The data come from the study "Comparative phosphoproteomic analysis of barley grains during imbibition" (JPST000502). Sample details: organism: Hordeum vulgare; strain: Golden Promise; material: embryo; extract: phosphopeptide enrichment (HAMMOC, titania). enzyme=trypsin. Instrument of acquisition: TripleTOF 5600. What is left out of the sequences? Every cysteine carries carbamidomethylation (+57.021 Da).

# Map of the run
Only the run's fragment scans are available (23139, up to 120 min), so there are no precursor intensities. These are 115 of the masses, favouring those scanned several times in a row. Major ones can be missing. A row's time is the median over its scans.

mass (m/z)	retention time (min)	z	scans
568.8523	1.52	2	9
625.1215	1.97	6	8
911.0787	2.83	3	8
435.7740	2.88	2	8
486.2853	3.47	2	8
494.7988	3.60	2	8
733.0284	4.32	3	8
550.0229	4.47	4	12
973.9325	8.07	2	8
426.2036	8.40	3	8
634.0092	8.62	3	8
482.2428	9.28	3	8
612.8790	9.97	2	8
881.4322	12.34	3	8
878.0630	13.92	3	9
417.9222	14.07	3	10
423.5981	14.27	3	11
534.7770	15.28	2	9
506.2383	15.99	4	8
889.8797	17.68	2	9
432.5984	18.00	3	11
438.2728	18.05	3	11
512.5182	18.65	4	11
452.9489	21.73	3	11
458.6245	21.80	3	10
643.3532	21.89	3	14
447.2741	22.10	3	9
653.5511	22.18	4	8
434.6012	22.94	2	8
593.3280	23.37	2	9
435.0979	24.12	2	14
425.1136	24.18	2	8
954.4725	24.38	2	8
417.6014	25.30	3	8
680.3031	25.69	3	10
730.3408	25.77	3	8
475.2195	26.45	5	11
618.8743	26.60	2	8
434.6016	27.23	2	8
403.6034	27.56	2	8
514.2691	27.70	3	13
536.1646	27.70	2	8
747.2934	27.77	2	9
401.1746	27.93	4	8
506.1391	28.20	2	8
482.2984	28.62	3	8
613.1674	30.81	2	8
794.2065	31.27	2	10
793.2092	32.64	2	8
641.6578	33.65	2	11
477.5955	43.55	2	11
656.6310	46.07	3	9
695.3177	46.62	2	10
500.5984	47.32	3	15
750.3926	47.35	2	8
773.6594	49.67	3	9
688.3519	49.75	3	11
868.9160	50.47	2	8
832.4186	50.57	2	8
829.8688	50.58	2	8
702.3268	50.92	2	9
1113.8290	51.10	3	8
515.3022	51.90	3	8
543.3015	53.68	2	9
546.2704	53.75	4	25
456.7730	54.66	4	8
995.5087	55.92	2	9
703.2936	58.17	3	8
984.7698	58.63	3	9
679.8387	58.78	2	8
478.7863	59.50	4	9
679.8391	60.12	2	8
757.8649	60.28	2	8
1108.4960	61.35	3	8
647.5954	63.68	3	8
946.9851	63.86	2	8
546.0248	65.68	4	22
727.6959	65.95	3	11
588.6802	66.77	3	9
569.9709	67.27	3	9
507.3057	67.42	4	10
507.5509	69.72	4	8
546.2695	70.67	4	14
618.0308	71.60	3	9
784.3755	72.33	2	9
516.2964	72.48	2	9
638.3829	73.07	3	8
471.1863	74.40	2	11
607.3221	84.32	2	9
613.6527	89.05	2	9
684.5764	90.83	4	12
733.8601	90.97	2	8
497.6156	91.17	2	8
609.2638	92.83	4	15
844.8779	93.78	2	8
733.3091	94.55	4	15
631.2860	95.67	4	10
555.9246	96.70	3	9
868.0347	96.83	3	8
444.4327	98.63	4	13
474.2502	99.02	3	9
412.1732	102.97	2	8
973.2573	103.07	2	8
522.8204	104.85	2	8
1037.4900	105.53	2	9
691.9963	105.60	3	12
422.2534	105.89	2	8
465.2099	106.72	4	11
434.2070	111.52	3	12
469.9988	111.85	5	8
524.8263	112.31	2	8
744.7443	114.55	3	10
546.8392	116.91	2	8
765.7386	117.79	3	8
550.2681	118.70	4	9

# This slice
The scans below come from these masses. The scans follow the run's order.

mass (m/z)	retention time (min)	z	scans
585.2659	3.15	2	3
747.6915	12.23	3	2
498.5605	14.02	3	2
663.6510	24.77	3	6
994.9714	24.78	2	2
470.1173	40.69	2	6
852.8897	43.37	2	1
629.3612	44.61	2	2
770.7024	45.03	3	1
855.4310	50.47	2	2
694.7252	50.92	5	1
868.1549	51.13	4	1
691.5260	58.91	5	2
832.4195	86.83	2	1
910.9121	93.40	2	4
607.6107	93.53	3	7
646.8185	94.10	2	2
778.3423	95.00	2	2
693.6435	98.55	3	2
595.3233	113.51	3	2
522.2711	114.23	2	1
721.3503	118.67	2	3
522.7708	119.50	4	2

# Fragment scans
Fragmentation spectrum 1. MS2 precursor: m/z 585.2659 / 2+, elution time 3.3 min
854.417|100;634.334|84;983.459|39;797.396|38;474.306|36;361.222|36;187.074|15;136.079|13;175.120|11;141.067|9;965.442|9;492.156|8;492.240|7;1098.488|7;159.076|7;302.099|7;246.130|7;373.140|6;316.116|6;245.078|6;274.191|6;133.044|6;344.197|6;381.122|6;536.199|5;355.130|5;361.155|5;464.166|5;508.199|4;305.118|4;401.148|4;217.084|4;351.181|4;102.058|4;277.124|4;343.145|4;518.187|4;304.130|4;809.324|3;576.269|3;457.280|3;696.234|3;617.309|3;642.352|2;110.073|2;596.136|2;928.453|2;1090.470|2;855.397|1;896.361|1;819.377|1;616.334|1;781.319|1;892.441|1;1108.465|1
Suggested sequence: ADEGYCLSVR
Estimated probability: 99%
Other possibilities: none found
Peak labels: 133.04 -> imm(C(cam)), 136.08 -> imm(Y), 159.08 -> a2, 175.12 -> y1, 187.07 -> b2, 217.08 -> internal DE-28, 245.08 -> internal DE, 274.19 -> y2, 302.10 -> internal DEG, 316.12 -> b3, 343.15 -> internal CLS-18, 344.20 -> y3-17, 355.13 -> b4-18, 361.16 -> internal CLS, 361.22 -> y3, 373.14 -> b4, 381.12 -> internal GYC, 457.28 -> y4-17, 474.31 -> y4, 492.24 -> y8^2, 518.19 -> b5-18, 536.20 -> b5, 576.27 -> parent-18^2, 616.33 -> y5-18, 617.31 -> y5-17, 634.33 -> y5, 696.23 -> b6, 781.32 -> a7, 797.40 -> y6, 809.32 -> b7, 854.42 -> y7, 896.36 -> b8, 965.44 -> y8-18, 983.46 -> y8, 1098.49 -> y9

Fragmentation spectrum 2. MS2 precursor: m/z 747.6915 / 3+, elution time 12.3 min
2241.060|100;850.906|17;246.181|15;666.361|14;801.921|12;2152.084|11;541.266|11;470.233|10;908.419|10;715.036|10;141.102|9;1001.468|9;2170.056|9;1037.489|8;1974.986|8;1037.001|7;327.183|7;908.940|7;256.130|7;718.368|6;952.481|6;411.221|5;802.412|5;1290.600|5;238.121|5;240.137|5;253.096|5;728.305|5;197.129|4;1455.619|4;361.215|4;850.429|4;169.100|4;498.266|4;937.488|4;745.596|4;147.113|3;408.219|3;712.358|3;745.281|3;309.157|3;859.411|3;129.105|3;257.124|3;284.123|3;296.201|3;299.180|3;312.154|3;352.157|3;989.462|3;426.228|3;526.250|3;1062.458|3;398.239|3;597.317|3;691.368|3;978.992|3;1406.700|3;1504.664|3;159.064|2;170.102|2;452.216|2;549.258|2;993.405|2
Suggested sequence: APASVDPVVDDVSRS[+79.9663]PAHDVK
Estimated probability: 95%
Other possibilities: none found
Peak labels: 129.11 -> y1-18, 141.10 -> a2, 147.11 -> y1, 169.10 -> b2, 197.13 -> internal PV, 238.12 -> internal PAS-18, 240.14 -> b3, 246.18 -> y2, 253.10 -> internal HD, 256.13 -> internal PAS, 296.20 -> internal PVV, 309.16 -> b4-18, 361.22 -> y3, 398.24 -> a5, 408.22 -> b5-18, 426.23 -> b5, 498.27 -> y4, 526.25 -> internal PVVDD, 541.27 -> b6, 666.36 -> y6, 715.04 -> parent-98^3, 801.92 -> y15-98^2, 850.91 -> y15^2, 908.42 -> y16^2, 952.48 -> y18-98^2, 989.46 -> y8, 1001.47 -> y18^2, 1037.00 -> y19^2, 1290.60 -> y11, 1406.70 -> y13-98, 1504.66 -> y13, 1974.99 -> y19-98, 2170.06 -> y20, 2241.06 -> parent

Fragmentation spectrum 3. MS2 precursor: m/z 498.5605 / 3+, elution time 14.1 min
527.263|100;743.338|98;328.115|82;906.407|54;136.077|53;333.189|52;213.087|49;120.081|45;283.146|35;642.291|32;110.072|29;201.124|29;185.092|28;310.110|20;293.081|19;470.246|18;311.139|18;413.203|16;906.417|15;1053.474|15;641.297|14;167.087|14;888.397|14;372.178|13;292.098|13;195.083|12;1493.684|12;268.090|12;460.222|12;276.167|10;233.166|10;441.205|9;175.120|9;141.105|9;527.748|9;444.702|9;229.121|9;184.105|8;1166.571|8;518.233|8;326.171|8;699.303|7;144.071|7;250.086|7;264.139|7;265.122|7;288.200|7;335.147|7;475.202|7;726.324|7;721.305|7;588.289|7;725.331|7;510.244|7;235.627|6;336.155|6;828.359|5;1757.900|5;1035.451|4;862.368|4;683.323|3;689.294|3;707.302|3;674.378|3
Suggested sequence: DPDIFYTDGHGTR
Estimated probability: 99%
Other possibilities: none found
Peak labels: 110.07 -> imm(H), 120.08 -> imm(F), 136.08 -> imm(Y), 175.12 -> y1, 185.09 -> a2, 201.12 -> internal DI-28, 213.09 -> b2, 229.12 -> internal DI, 235.63 -> y4^2, 264.14 -> y5^2, 276.17 -> y2, 283.15 -> internal FY-28, 311.14 -> internal FY, 326.17 -> internal PDI, 328.12 -> b3, 333.19 -> y3, 372.18 -> y7^2, 413.20 -> a4, 441.21 -> b4, 444.70 -> y8-18^2, 470.25 -> y4, 510.24 -> y5-17, 518.23 -> y9-18^2, 527.26 -> y5, 641.30 -> y11^2, 642.29 -> y6, 725.33 -> y7-18, 726.32 -> y7-17, 743.34 -> y7, 888.40 -> y8-18, 906.41 -> y8, 1035.45 -> y9-18, 1053.47 -> y9, 1166.57 -> y10

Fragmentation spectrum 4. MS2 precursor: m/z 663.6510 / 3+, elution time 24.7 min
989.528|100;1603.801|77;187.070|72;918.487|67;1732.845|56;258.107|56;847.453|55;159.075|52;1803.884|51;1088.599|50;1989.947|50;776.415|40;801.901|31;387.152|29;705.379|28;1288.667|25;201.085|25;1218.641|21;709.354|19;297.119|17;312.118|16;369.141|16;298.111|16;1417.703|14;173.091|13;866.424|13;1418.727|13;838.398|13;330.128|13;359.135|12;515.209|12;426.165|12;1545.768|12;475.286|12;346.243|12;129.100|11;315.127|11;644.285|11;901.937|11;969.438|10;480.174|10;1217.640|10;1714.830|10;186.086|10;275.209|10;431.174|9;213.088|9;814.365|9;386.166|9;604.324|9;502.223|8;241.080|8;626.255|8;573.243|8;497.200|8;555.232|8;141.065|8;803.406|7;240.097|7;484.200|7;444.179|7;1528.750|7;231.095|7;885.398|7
Suggested sequence: DAAEGQEAEVAAAATEEAKK
Estimated probability: 99%
Other possibilities: none found
Peak labels: 159.08 -> a2, 173.09 -> internal AT, 186.09 -> internal GQ, 187.07 -> b2, 201.09 -> internal AE, 240.10 -> b3-18, 258.11 -> b3, 275.21 -> y2, 297.12 -> internal EGQ-18, 312.12 -> internal EAE-18, 315.13 -> internal EGQ, 330.13 -> internal EAE, 346.24 -> y3, 369.14 -> b4-18, 386.17 -> internal AEGQ, 387.15 -> b4, 426.17 -> b5-18, 431.17 -> internal ATEE, 444.18 -> b5, 475.29 -> y4, 604.32 -> y5, 705.38 -> y6, 709.35 -> y14^2, 776.42 -> y7, 801.90 -> y16^2, 847.45 -> y8, 866.42 -> y17^2, 901.94 -> y18^2, 918.49 -> y9, 989.53 -> y10, 1088.60 -> y11, 1217.64 -> y12, 1288.67 -> y13, 1417.70 -> y14, 1528.75 -> y15-17, 1545.77 -> y15, 1714.83 -> y17-17

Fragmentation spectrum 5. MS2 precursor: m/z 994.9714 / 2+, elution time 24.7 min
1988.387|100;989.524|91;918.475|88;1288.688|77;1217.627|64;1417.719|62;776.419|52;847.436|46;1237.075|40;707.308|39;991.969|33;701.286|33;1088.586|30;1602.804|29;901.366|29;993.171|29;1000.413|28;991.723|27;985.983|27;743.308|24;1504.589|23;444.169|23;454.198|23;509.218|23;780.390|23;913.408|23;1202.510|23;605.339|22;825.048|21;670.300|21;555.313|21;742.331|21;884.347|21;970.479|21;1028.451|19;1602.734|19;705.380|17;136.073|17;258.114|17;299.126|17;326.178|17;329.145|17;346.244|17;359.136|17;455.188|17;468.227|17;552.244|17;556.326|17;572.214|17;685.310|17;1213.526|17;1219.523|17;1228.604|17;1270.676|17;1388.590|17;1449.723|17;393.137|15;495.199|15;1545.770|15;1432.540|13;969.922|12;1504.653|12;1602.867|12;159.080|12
The same neutral mass as scan 4, in a different charge state and at about the same time. Recurring here: that scan's y8, y9, y10, y11, y12, y13, y14 and y15.
Suggested sequence: DAAEGQEAEVAAAATEEAKK
Estimated probability: 99%
Other possibilities: none found
Peak labels: 329.15 -> internal QEA, 346.24 -> y3, 444.17 -> b5, 701.29 -> b7, 705.38 -> y6, 776.42 -> y7, 847.44 -> y8, 901.37 -> b9, 913.41 -> b19-17^2, 918.48 -> y9, 985.98 -> parent-18^2, 989.52 -> y10, 1000.41 -> b10, 1088.59 -> y11, 1213.53 -> b13, 1217.63 -> y12, 1270.68 -> y13-18, 1288.69 -> y13, 1417.72 -> y14, 1545.77 -> y15, 1602.80 -> y16

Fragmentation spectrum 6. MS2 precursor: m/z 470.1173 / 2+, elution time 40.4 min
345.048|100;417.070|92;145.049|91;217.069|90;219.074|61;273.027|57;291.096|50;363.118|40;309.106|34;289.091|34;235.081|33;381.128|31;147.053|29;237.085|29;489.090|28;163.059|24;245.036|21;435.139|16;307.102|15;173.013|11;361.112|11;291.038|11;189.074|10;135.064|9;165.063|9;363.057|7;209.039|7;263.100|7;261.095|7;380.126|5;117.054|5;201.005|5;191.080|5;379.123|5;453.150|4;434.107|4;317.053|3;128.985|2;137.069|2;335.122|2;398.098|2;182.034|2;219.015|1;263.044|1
Suggested sequence: unknown

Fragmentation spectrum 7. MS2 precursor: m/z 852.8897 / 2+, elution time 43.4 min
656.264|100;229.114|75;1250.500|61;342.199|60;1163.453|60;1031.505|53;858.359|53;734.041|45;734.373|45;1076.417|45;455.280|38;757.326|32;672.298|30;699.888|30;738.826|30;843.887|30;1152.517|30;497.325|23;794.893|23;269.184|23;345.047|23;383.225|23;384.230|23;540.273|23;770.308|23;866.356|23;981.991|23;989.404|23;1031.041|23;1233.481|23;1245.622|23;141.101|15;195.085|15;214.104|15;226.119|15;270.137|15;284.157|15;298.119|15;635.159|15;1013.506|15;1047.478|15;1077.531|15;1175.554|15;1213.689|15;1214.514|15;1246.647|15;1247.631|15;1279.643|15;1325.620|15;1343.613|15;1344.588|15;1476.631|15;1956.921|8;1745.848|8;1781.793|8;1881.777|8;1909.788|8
Suggested sequence: VELLSSSMTTPTSS[+79.9663]GK
Estimated probability: 55%
Other possibilities: VELLSSSMTTPTS[+79.9663]SGK (prob. 30%); VELLSSSMTTPT[+79.9663]SSGK (prob. 15%)
Too few site-determining ions to place the modification firmly.
Peak labels under the best match: 229.11 -> b2, 342.20 -> b3, 455.28 -> b4, 656.26 -> y6, 738.83 -> y14^2, 757.33 -> y7, 843.89 -> parent-18^2, 858.36 -> y8, 989.40 -> y9, 1031.51 -> b10-18, 1076.42 -> y10, 1152.52 -> y12-98, 1163.45 -> y11, 1233.48 -> y12-17, 1247.63 -> b12, 1250.50 -> y12, 1476.63 -> y14

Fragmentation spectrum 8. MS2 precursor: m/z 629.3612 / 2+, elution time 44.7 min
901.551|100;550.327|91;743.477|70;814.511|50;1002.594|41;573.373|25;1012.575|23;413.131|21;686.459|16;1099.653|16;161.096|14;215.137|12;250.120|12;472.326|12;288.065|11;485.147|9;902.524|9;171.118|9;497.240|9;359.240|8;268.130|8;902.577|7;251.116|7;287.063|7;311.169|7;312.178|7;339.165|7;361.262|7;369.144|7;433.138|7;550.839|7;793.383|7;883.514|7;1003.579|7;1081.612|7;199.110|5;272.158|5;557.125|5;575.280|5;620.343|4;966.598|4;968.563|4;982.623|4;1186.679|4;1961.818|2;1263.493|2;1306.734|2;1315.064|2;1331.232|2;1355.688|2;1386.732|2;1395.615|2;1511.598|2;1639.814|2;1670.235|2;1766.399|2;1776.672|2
Suggested sequence: ASPTSAGLTLAIR
Estimated probability: 99%
Other possibilities: none found
Peak labels: 272.16 -> internal GLT, 339.17 -> b4-18, 359.24 -> y3, 472.33 -> y4, 497.24 -> b6-18, 550.33 -> y11^2, 573.37 -> y5, 686.46 -> y6, 743.48 -> y7, 814.51 -> y8, 901.55 -> y9, 1002.59 -> y10, 1099.65 -> y11, 1186.68 -> y12

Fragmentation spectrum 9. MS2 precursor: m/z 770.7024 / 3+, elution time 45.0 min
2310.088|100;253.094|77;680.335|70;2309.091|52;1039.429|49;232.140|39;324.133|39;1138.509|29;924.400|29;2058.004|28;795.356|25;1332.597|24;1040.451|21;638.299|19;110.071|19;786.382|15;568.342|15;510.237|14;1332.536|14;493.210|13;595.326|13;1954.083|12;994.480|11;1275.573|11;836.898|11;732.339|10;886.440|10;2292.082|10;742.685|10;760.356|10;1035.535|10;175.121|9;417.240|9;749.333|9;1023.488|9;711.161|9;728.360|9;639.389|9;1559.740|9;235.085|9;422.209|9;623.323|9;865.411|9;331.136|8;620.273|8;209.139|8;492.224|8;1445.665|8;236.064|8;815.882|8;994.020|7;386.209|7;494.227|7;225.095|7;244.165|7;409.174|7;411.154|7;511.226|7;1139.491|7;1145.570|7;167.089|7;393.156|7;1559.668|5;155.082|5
Suggested sequence: unassigned

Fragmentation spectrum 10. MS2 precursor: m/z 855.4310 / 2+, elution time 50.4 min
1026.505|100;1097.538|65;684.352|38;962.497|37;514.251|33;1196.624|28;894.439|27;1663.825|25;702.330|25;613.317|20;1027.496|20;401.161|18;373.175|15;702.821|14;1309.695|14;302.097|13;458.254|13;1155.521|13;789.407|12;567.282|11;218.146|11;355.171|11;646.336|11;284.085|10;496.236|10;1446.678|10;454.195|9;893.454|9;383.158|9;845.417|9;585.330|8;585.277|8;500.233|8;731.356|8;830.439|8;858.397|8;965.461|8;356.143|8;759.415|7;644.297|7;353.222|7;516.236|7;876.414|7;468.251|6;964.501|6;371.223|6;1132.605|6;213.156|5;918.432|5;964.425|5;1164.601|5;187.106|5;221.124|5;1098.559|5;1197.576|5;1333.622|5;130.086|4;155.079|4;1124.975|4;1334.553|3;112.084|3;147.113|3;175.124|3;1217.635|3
Suggested sequence: EGDVIVAPAGSIM[+15.9949]HLAN
Estimated probability: 85%
Other possibilities: none found
Peak labels: 284.09 -> b3-18, 302.10 -> b3, 383.16 -> b4-18, 401.16 -> b4, 496.24 -> b5-18, 514.25 -> b5, 613.32 -> b6, 646.34 -> y13-18^2, 684.35 -> b7, 789.41 -> b16^2, 858.40 -> y8, 962.50 -> y10-64, 1026.51 -> y10, 1097.54 -> y11, 1132.61 -> y12-64, 1196.62 -> y12, 1309.70 -> y13

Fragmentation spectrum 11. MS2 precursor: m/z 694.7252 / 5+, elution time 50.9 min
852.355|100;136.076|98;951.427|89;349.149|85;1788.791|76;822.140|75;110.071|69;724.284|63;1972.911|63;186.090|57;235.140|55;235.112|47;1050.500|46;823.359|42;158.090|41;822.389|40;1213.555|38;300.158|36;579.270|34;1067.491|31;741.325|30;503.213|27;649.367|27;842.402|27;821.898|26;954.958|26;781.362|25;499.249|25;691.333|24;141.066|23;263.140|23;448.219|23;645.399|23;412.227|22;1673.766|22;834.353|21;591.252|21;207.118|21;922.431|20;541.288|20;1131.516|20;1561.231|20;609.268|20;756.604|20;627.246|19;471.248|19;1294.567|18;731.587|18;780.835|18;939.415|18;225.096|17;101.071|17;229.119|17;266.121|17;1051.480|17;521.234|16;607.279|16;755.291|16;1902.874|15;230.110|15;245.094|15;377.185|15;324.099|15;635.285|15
Suggested sequence: NAYVVPHSESADQVALDIEYHHNM[+15.9949]YASHQK
Estimated probability: 90%
Other possibilities: none found
Peak labels: 101.07 -> imm(Q), 110.07 -> imm(H), 136.08 -> imm(Y), 158.09 -> a2, 186.09 -> b2, 300.16 -> internal ALD, 349.15 -> b3, 412.23 -> y3, 448.22 -> b4, 471.25 -> internal LDIE, 499.25 -> b9^2, 609.27 -> internal PHSESA, 691.33 -> y17^3, 780.84 -> y12^2, 951.43 -> y15^2, 1067.49 -> b10-17, 1131.52 -> y9, 1561.23 -> y27^2, 1673.77 -> y13, 1788.79 -> y14, 1972.91 -> y16

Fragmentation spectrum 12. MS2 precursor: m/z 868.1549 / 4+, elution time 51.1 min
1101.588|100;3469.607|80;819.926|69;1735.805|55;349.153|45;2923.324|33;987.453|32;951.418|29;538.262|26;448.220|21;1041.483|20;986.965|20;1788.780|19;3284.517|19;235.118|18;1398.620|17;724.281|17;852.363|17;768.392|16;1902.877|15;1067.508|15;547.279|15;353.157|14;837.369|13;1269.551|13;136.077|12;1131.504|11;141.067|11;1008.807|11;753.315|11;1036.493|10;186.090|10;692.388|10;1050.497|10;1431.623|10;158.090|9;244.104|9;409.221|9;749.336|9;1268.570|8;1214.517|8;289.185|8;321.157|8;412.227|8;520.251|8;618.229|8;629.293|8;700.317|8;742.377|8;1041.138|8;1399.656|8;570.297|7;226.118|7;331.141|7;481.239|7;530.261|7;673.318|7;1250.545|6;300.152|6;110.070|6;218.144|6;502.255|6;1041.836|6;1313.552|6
Same neutral mass as scan 11, in a different charge state and at about the same time. The peaks in common include that scan's b2, b3, b4, y3, y9, y14 and y15^2.
Suggested sequence: NAYVVPHSESADQVALDIEYHHNM[+15.9949]YASHQK
Estimated probability: 90%
Other possibilities: none found
Peak labels: 110.07 -> imm(H), 136.08 -> imm(Y), 158.09 -> a2, 186.09 -> b2, 321.16 -> a3, 331.14 -> b3-18, 349.15 -> b3, 353.16 -> internal SHQ, 412.23 -> y3, 448.22 -> b4, 530.26 -> b5-17, 547.28 -> b5, 570.30 -> y5, 837.37 -> y13^2, 951.42 -> y15^2, 986.97 -> y16^2, 1036.49 -> y17^2, 1041.14 -> y27^3, 1067.51 -> y9-64, 1131.50 -> y9, 1250.55 -> y10-18, 1268.57 -> y10, 1398.62 -> b13, 1431.62 -> y11, 1788.78 -> y14, 2923.32 -> y25, 3284.52 -> y28, 3469.61 -> parent

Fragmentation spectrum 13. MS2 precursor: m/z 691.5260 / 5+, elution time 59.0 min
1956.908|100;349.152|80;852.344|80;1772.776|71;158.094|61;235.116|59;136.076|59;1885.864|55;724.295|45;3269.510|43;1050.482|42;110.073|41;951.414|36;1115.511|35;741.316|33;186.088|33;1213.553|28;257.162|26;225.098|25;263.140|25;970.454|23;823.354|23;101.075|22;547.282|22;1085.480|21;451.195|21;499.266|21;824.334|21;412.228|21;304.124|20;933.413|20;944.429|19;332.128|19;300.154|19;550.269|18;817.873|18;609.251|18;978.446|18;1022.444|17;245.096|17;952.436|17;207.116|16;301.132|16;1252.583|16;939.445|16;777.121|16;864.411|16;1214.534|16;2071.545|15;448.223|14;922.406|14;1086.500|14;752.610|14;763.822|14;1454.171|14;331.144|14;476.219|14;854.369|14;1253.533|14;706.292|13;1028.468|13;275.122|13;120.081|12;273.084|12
Against scan 11, this peptide measures about 16.00 Da lighter. The peaks in common include scan 11's b2, b3, b4 and y3. Moved by the same mass: scan 11's y9 to 1115.51, y14 to 1772.78, y16 to 1956.91.
Suggested sequence: NAYVVPHSESADQVALDIEYHHNMYASHQK
Estimated probability: 90%
Other possibilities: none found
Peak labels: 110.07 -> imm(H), 136.08 -> imm(Y), 158.09 -> a2, 186.09 -> b2, 225.10 -> internal HS, 257.16 -> y2-18, 263.14 -> internal YV, 300.15 -> internal ALD, 301.13 -> internal YH, 331.14 -> b3-18, 332.13 -> b3-17, 349.15 -> b3, 412.23 -> y3, 448.22 -> b4, 451.20 -> internal PHSE, 499.27 -> y4, 547.28 -> b5, 763.82 -> y12-18^2, 864.41 -> y7, 970.45 -> y16-17^2, 978.45 -> y8, 1115.51 -> y9, 1252.58 -> y10, 1253.53 -> b12-17, 1454.17 -> y25^2, 1772.78 -> y14, 1885.86 -> y15, 1956.91 -> y16

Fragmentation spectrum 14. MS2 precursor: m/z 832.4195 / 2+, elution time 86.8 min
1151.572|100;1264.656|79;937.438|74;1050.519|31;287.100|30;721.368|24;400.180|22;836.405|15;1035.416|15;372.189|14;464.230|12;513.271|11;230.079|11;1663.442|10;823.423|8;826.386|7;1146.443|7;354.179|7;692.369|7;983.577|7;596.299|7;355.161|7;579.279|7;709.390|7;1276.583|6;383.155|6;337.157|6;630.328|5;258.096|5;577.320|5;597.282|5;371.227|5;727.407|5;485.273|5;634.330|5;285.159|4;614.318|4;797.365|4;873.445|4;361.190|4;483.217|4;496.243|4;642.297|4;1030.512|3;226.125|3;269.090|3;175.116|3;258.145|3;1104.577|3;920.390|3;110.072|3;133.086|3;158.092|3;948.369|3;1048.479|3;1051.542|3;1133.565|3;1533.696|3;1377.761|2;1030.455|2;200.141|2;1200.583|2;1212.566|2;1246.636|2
Suggested sequence: DNGIITITDSGIGMTR
Estimated probability: 99%
Other possibilities: none found
Peak labels: 158.09 -> y1-17, 175.12 -> y1, 230.08 -> b2, 258.15 -> internal SGI, 269.09 -> b3-18, 287.10 -> b3, 372.19 -> a4, 383.16 -> b4-17, 400.18 -> b4, 464.23 -> y4, 485.27 -> a5, 496.24 -> b5-17, 513.27 -> b5, 577.32 -> y5, 596.30 -> b6-18, 597.28 -> b6-17, 614.32 -> b6, 634.33 -> y6, 709.39 -> b7-18, 721.37 -> y7, 727.41 -> b7, 823.42 -> parent-18^2, 836.41 -> y8, 937.44 -> y9, 1030.51 -> b10, 1050.52 -> y10, 1133.57 -> y11-18, 1151.57 -> y11, 1246.64 -> y12-18, 1264.66 -> y12, 1377.76 -> y13

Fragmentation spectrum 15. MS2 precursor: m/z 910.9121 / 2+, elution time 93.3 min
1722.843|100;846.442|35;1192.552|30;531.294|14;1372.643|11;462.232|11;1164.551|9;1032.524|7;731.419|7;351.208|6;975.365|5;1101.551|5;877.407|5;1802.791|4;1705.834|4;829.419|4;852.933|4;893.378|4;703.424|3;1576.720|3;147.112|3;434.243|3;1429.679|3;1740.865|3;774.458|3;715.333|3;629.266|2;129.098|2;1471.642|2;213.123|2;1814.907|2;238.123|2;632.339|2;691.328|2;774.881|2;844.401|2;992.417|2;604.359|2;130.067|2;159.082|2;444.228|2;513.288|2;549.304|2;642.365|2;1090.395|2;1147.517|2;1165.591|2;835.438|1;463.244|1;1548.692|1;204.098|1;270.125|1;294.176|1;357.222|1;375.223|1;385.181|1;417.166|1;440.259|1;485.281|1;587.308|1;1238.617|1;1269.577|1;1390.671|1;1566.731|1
Suggested sequence: RTVQFVDWCPT[+79.9663]GFK
Estimated probability: 99%
Other possibilities: none found
Peak labels: 147.11 -> y1, 294.18 -> y2, 357.22 -> b3, 434.24 -> y4-98, 485.28 -> b4, 531.29 -> y5-98, 629.27 -> y5, 632.34 -> b5, 691.33 -> y6-98, 703.42 -> a6, 715.33 -> b12-98^2, 731.42 -> b6, 829.42 -> b7-17, 846.44 -> b7, 877.41 -> y7-98, 975.37 -> y7, 992.42 -> y8-98, 1032.52 -> b8, 1090.40 -> y8, 1164.55 -> a9, 1192.55 -> b9, 1372.64 -> b11-98, 1429.68 -> b12-98, 1566.73 -> y13-98, 1576.72 -> b13-98

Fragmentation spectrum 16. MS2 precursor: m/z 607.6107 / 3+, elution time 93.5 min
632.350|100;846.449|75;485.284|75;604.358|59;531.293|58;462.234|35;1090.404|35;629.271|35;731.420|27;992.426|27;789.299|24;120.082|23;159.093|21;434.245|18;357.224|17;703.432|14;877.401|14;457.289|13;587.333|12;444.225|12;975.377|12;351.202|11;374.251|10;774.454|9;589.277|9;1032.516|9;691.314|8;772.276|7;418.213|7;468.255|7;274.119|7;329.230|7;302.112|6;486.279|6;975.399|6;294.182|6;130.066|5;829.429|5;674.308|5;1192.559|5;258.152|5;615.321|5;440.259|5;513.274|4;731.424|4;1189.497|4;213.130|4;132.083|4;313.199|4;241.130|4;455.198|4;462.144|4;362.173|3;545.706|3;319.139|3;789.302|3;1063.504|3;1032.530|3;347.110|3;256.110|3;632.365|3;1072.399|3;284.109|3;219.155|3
The same neutral mass as scan 15, at another charge and at about the same time. Recurring here: scan 15's b6, b7, b8, b9, y2, y5, y7 and y8.
Suggested sequence: RTVQFVDWCPT[+79.9663]GFK
Estimated probability: 99%
Other possibilities: none found
Peak labels: 120.08 -> imm(F), 159.09 -> imm(W), 241.13 -> b2-17, 258.15 -> b2, 274.12 -> internal DW-28, 294.18 -> y2, 302.11 -> internal DW, 329.23 -> a3, 351.20 -> y3, 357.22 -> b3, 362.17 -> internal FVD, 434.25 -> y4-98, 457.29 -> a4, 462.14 -> internal DWC, 468.26 -> b4-17, 485.28 -> b4, 531.29 -> y5-98, 545.71 -> y8^2, 604.36 -> a5, 615.32 -> b5-17, 629.27 -> y5, 632.35 -> b5, 691.31 -> y6-98, 731.42 -> b6, 772.28 -> y6-17, 789.30 -> y6, 829.43 -> b7-17, 846.45 -> b7, 877.40 -> y7-98, 975.38 -> y7, 992.43 -> y8-98, 1032.53 -> b8, 1072.40 -> y8-18, 1090.40 -> y8, 1192.56 -> b9

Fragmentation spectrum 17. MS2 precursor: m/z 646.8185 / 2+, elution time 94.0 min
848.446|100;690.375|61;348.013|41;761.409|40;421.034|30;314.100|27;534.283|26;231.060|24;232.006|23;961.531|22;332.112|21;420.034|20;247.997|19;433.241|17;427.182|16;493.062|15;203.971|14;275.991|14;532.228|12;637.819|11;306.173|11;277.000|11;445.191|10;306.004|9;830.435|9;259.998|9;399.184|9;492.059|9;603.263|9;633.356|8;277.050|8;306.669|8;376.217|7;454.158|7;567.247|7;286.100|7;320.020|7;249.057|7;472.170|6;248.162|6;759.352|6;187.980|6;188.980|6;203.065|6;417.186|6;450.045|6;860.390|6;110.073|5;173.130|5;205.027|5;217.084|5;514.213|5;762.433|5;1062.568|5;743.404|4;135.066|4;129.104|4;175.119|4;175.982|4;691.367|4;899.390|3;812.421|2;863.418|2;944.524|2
Suggested sequence: DDTLSAGVTGGATK
Estimated probability: 99%
Other possibilities: none found
Peak labels: 203.07 -> a2, 231.06 -> b2, 248.16 -> y2, 314.10 -> b3-18, 332.11 -> b3, 376.22 -> y4, 427.18 -> b4-18, 433.24 -> y5, 445.19 -> b4, 514.21 -> b5-18, 532.23 -> b5, 534.28 -> y6, 603.26 -> b6, 633.36 -> y7, 637.82 -> parent-18^2, 690.38 -> y8, 743.40 -> y9-18, 759.35 -> b8, 761.41 -> y9, 830.44 -> y10-18, 848.45 -> y10, 860.39 -> b9, 961.53 -> y11, 1062.57 -> y12

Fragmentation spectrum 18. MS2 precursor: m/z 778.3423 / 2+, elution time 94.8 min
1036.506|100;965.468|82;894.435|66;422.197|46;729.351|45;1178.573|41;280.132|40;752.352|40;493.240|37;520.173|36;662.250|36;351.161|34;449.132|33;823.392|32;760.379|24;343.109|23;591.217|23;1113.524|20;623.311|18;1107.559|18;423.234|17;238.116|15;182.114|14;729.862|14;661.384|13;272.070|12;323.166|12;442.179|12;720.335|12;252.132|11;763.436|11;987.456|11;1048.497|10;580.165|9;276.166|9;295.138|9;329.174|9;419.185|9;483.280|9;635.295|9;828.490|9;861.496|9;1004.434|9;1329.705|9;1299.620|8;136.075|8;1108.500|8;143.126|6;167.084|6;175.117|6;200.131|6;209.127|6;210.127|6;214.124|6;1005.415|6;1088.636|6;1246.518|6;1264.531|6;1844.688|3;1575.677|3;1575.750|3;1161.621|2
Suggested sequence: [+42.0106]-AS[+79.9663]PAAAAAAEAEFTR
Estimated probability: 99%
Other possibilities: none found
Peak labels: 175.12 -> y1, 276.17 -> y2, 280.13 -> b3-98, 351.16 -> b4-98, 422.20 -> b5-98, 423.23 -> y3, 493.24 -> b6-98, 520.17 -> b5, 591.22 -> b6, 623.31 -> y5, 662.25 -> b7, 729.35 -> parent-98^2, 752.35 -> y6, 823.39 -> y7, 894.44 -> y8, 965.47 -> y9, 1036.51 -> y10, 1107.56 -> y11, 1178.57 -> y12

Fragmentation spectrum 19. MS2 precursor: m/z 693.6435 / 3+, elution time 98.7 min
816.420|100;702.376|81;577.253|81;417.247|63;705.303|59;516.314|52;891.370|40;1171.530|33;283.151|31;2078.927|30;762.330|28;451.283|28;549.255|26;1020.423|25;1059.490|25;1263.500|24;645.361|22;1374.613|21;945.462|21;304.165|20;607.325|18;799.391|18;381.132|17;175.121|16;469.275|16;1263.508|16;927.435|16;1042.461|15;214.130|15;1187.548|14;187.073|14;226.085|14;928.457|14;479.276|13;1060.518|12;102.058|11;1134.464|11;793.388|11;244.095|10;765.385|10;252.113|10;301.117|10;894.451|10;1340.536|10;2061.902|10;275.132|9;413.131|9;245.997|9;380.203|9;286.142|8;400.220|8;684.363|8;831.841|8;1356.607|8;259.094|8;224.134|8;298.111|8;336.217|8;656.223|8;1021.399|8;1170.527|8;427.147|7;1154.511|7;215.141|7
Suggested sequence: RGS[+79.9663]PVQGEENENGEVLER
Estimated probability: 99%
Other possibilities: none found
Peak labels: 175.12 -> y1, 187.07 -> internal GE, 214.13 -> b2, 226.09 -> internal EN-18, 244.10 -> internal EN, 259.09 -> internal EE, 283.15 -> b3-98, 286.14 -> internal GEV, 304.17 -> y2, 380.20 -> b4-98, 381.13 -> b3, 400.22 -> y3-17, 417.25 -> y3, 479.28 -> b5-98, 516.31 -> y4, 549.26 -> a5, 577.25 -> b5, 607.33 -> b6-98, 645.36 -> y5, 684.36 -> y6-18, 702.38 -> y6, 705.30 -> b6, 762.33 -> b7, 793.39 -> b8-98, 799.39 -> y7-17, 816.42 -> y7, 831.84 -> b15^2, 891.37 -> b8, 945.46 -> y8, 1020.42 -> b9, 1042.46 -> y9-17, 1059.49 -> y9, 1134.46 -> b10, 1170.53 -> y10-18, 1171.53 -> y10-17, 1263.50 -> b11, 1356.61 -> y12-18, 1374.61 -> y12, 2078.93 -> parent

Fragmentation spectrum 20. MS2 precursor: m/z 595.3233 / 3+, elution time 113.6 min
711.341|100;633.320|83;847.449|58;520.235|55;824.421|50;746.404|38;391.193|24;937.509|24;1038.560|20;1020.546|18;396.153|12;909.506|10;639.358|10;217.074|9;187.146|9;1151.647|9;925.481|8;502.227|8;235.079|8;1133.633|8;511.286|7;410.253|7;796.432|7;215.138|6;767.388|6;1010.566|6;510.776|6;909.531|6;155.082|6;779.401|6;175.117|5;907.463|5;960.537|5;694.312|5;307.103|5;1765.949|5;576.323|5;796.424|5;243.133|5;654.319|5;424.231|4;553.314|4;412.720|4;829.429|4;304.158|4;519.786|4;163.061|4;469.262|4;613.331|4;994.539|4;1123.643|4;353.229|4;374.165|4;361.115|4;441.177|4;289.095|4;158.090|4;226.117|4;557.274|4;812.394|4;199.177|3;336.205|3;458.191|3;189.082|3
Suggested sequence: GPVREGDILTLLESER
Estimated probability: 99%
Other possibilities: none found
Peak labels: 155.08 -> b2, 158.09 -> y1-17, 175.12 -> y1, 187.15 -> internal LT-28, 215.14 -> internal LT, 243.13 -> internal LE, 304.16 -> y2, 353.23 -> internal PVR, 374.17 -> y3-17, 391.19 -> y3, 410.25 -> b4, 412.72 -> b8^2, 424.23 -> y7^2, 469.26 -> b9^2, 502.23 -> y4-18, 510.78 -> b10-18^2, 519.79 -> b10^2, 520.24 -> y4, 576.32 -> b11^2, 633.32 -> y5, 654.32 -> internal PVREGD, 694.31 -> b7-17, 711.34 -> b7, 746.40 -> y6, 796.42 -> b15-18^2, 796.43 -> a8, 824.42 -> b8, 829.43 -> y7-18, 847.45 -> y7, 937.51 -> b9, 960.54 -> y8, 1010.57 -> a10, 1020.55 -> b10-18, 1038.56 -> b10, 1123.64 -> a11, 1133.63 -> b11-18, 1151.65 -> b11

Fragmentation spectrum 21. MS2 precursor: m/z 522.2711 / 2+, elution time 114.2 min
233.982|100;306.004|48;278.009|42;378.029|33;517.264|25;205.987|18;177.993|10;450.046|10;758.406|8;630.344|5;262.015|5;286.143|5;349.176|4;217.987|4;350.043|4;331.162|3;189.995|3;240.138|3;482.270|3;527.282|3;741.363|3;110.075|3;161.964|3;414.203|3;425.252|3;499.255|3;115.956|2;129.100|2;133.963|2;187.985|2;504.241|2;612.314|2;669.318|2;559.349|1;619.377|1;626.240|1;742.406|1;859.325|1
Suggested sequence: DGIQIPASDK
Estimated probability: 90%
Other possibilities: none found
Peak labels: 286.14 -> b3, 331.16 -> y3-18, 349.18 -> y3, 414.20 -> b4, 499.26 -> y5-18, 517.26 -> y5, 527.28 -> b5, 630.34 -> y6, 758.41 -> y7

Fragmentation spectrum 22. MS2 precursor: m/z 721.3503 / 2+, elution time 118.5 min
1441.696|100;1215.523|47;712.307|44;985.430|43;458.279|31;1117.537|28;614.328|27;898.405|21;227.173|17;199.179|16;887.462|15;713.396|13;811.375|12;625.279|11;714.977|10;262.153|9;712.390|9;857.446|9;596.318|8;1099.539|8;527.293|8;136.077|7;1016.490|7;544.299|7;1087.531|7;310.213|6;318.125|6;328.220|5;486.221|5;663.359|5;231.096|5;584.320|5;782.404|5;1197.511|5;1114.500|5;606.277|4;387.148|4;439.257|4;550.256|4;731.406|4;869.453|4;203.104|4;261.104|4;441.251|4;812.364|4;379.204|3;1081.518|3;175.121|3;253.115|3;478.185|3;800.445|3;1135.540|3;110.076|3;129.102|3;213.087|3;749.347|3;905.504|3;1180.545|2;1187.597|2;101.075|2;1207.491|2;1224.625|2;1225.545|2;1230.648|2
Suggested sequence: LITESSVSS[+79.9663]PVSR
Estimated probability: 99%
Other possibilities: none found
Peak labels: 175.12 -> y1, 199.18 -> a2, 227.17 -> b2, 262.15 -> y2, 310.21 -> b3-18, 328.22 -> b3, 439.26 -> b4-18, 441.25 -> y4-17, 458.28 -> y4, 527.29 -> y5-98, 544.30 -> b5, 614.33 -> y6-98, 625.28 -> y5, 712.31 -> y6, 712.39 -> b7-18, 713.40 -> y7-98, 811.38 -> y7, 887.46 -> y9-98, 898.41 -> y8, 985.43 -> y9, 1016.49 -> y10-98, 1117.54 -> y11-98, 1180.55 -> b11, 1197.51 -> y11-18, 1215.52 -> y11, 1230.65 -> y12-98, 1441.70 -> parent

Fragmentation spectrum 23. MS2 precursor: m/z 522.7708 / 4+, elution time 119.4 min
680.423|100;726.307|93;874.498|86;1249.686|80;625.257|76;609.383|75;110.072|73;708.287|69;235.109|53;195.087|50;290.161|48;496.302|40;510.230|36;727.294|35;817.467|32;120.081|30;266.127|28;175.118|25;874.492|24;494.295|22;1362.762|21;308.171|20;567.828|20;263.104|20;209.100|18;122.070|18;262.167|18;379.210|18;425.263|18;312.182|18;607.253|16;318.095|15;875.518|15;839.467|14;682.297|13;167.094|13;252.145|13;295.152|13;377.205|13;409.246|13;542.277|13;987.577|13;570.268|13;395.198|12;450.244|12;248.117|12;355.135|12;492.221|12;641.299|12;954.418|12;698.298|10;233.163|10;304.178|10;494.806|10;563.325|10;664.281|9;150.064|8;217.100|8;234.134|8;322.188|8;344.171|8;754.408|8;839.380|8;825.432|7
Suggested sequence: HGLSDDTIDFIGHALALHR
Estimated probability: 99%
Other possibilities: none found
Peak labels: 110.07 -> imm(H), 120.08 -> imm(F), 167.09 -> a2, 175.12 -> y1, 195.09 -> b2, 235.11 -> internal DF-28, 263.10 -> internal DF, 266.13 -> internal GHA, 290.16 -> b3-18, 295.15 -> y2-17, 308.17 -> b3, 312.18 -> y2, 318.10 -> internal SDD, 322.19 -> internal HAL, 379.21 -> internal IGHA, 395.20 -> b4, 409.25 -> y7^2, 425.26 -> y3, 492.22 -> b5-18, 494.30 -> y9^2, 496.30 -> y4, 510.23 -> b5, 567.83 -> y10^2, 607.25 -> b6-18, 609.38 -> y5, 625.26 -> b6, 680.42 -> y6, 708.29 -> b7-18, 726.31 -> b7, 817.47 -> y7, 839.38 -> b8, 874.50 -> y8, 954.42 -> b9, 987.58 -> y9, 1249.69 -> y11, 1362.76 -> y12

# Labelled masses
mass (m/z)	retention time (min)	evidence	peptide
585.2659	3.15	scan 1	ADEGYCLSVR
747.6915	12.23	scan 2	APASVDPVVDDVSRS[+79.9663]PAHDVK
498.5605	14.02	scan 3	DPDIFYTDGHGTR
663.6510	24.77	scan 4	DAAEGQEAEVAAAATEEAKK
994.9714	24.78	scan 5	DAAEGQEAEVAAAATEEAKK
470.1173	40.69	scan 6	not assigned
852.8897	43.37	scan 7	VELLSSSMTTPTSS[+79.9663]GK (site uncertain)
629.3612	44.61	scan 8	ASPTSAGLTLAIR
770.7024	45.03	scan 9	not assigned
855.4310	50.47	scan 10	EGDVIVAPAGSIM[+15.9949]HLAN
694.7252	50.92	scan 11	NAYVVPHSESADQVALDIEYHHNM[+15.9949]YASHQK
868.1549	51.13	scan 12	NAYVVPHSESADQVALDIEYHHNM[+15.9949]YASHQK
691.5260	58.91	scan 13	NAYVVPHSESADQVALDIEYHHNMYASHQK
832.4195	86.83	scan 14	DNGIITITDSGIGMTR
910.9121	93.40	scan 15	RTVQFVDWCPT[+79.9663]GFK
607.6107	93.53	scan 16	RTVQFVDWCPT[+79.9663]GFK
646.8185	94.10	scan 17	DDTLSAGVTGGATK
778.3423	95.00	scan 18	[+42.0106]-AS[+79.9663]PAAAAAAEAEFTR
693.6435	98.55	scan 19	RGS[+79.9663]PVQGEENENGEVLER
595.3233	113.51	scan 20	GPVREGDILTLLESER
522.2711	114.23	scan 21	DGIQIPASDK
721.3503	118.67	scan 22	LITESSVSS[+79.9663]PVSR
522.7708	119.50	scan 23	HGLSDDTIDFIGHALALHR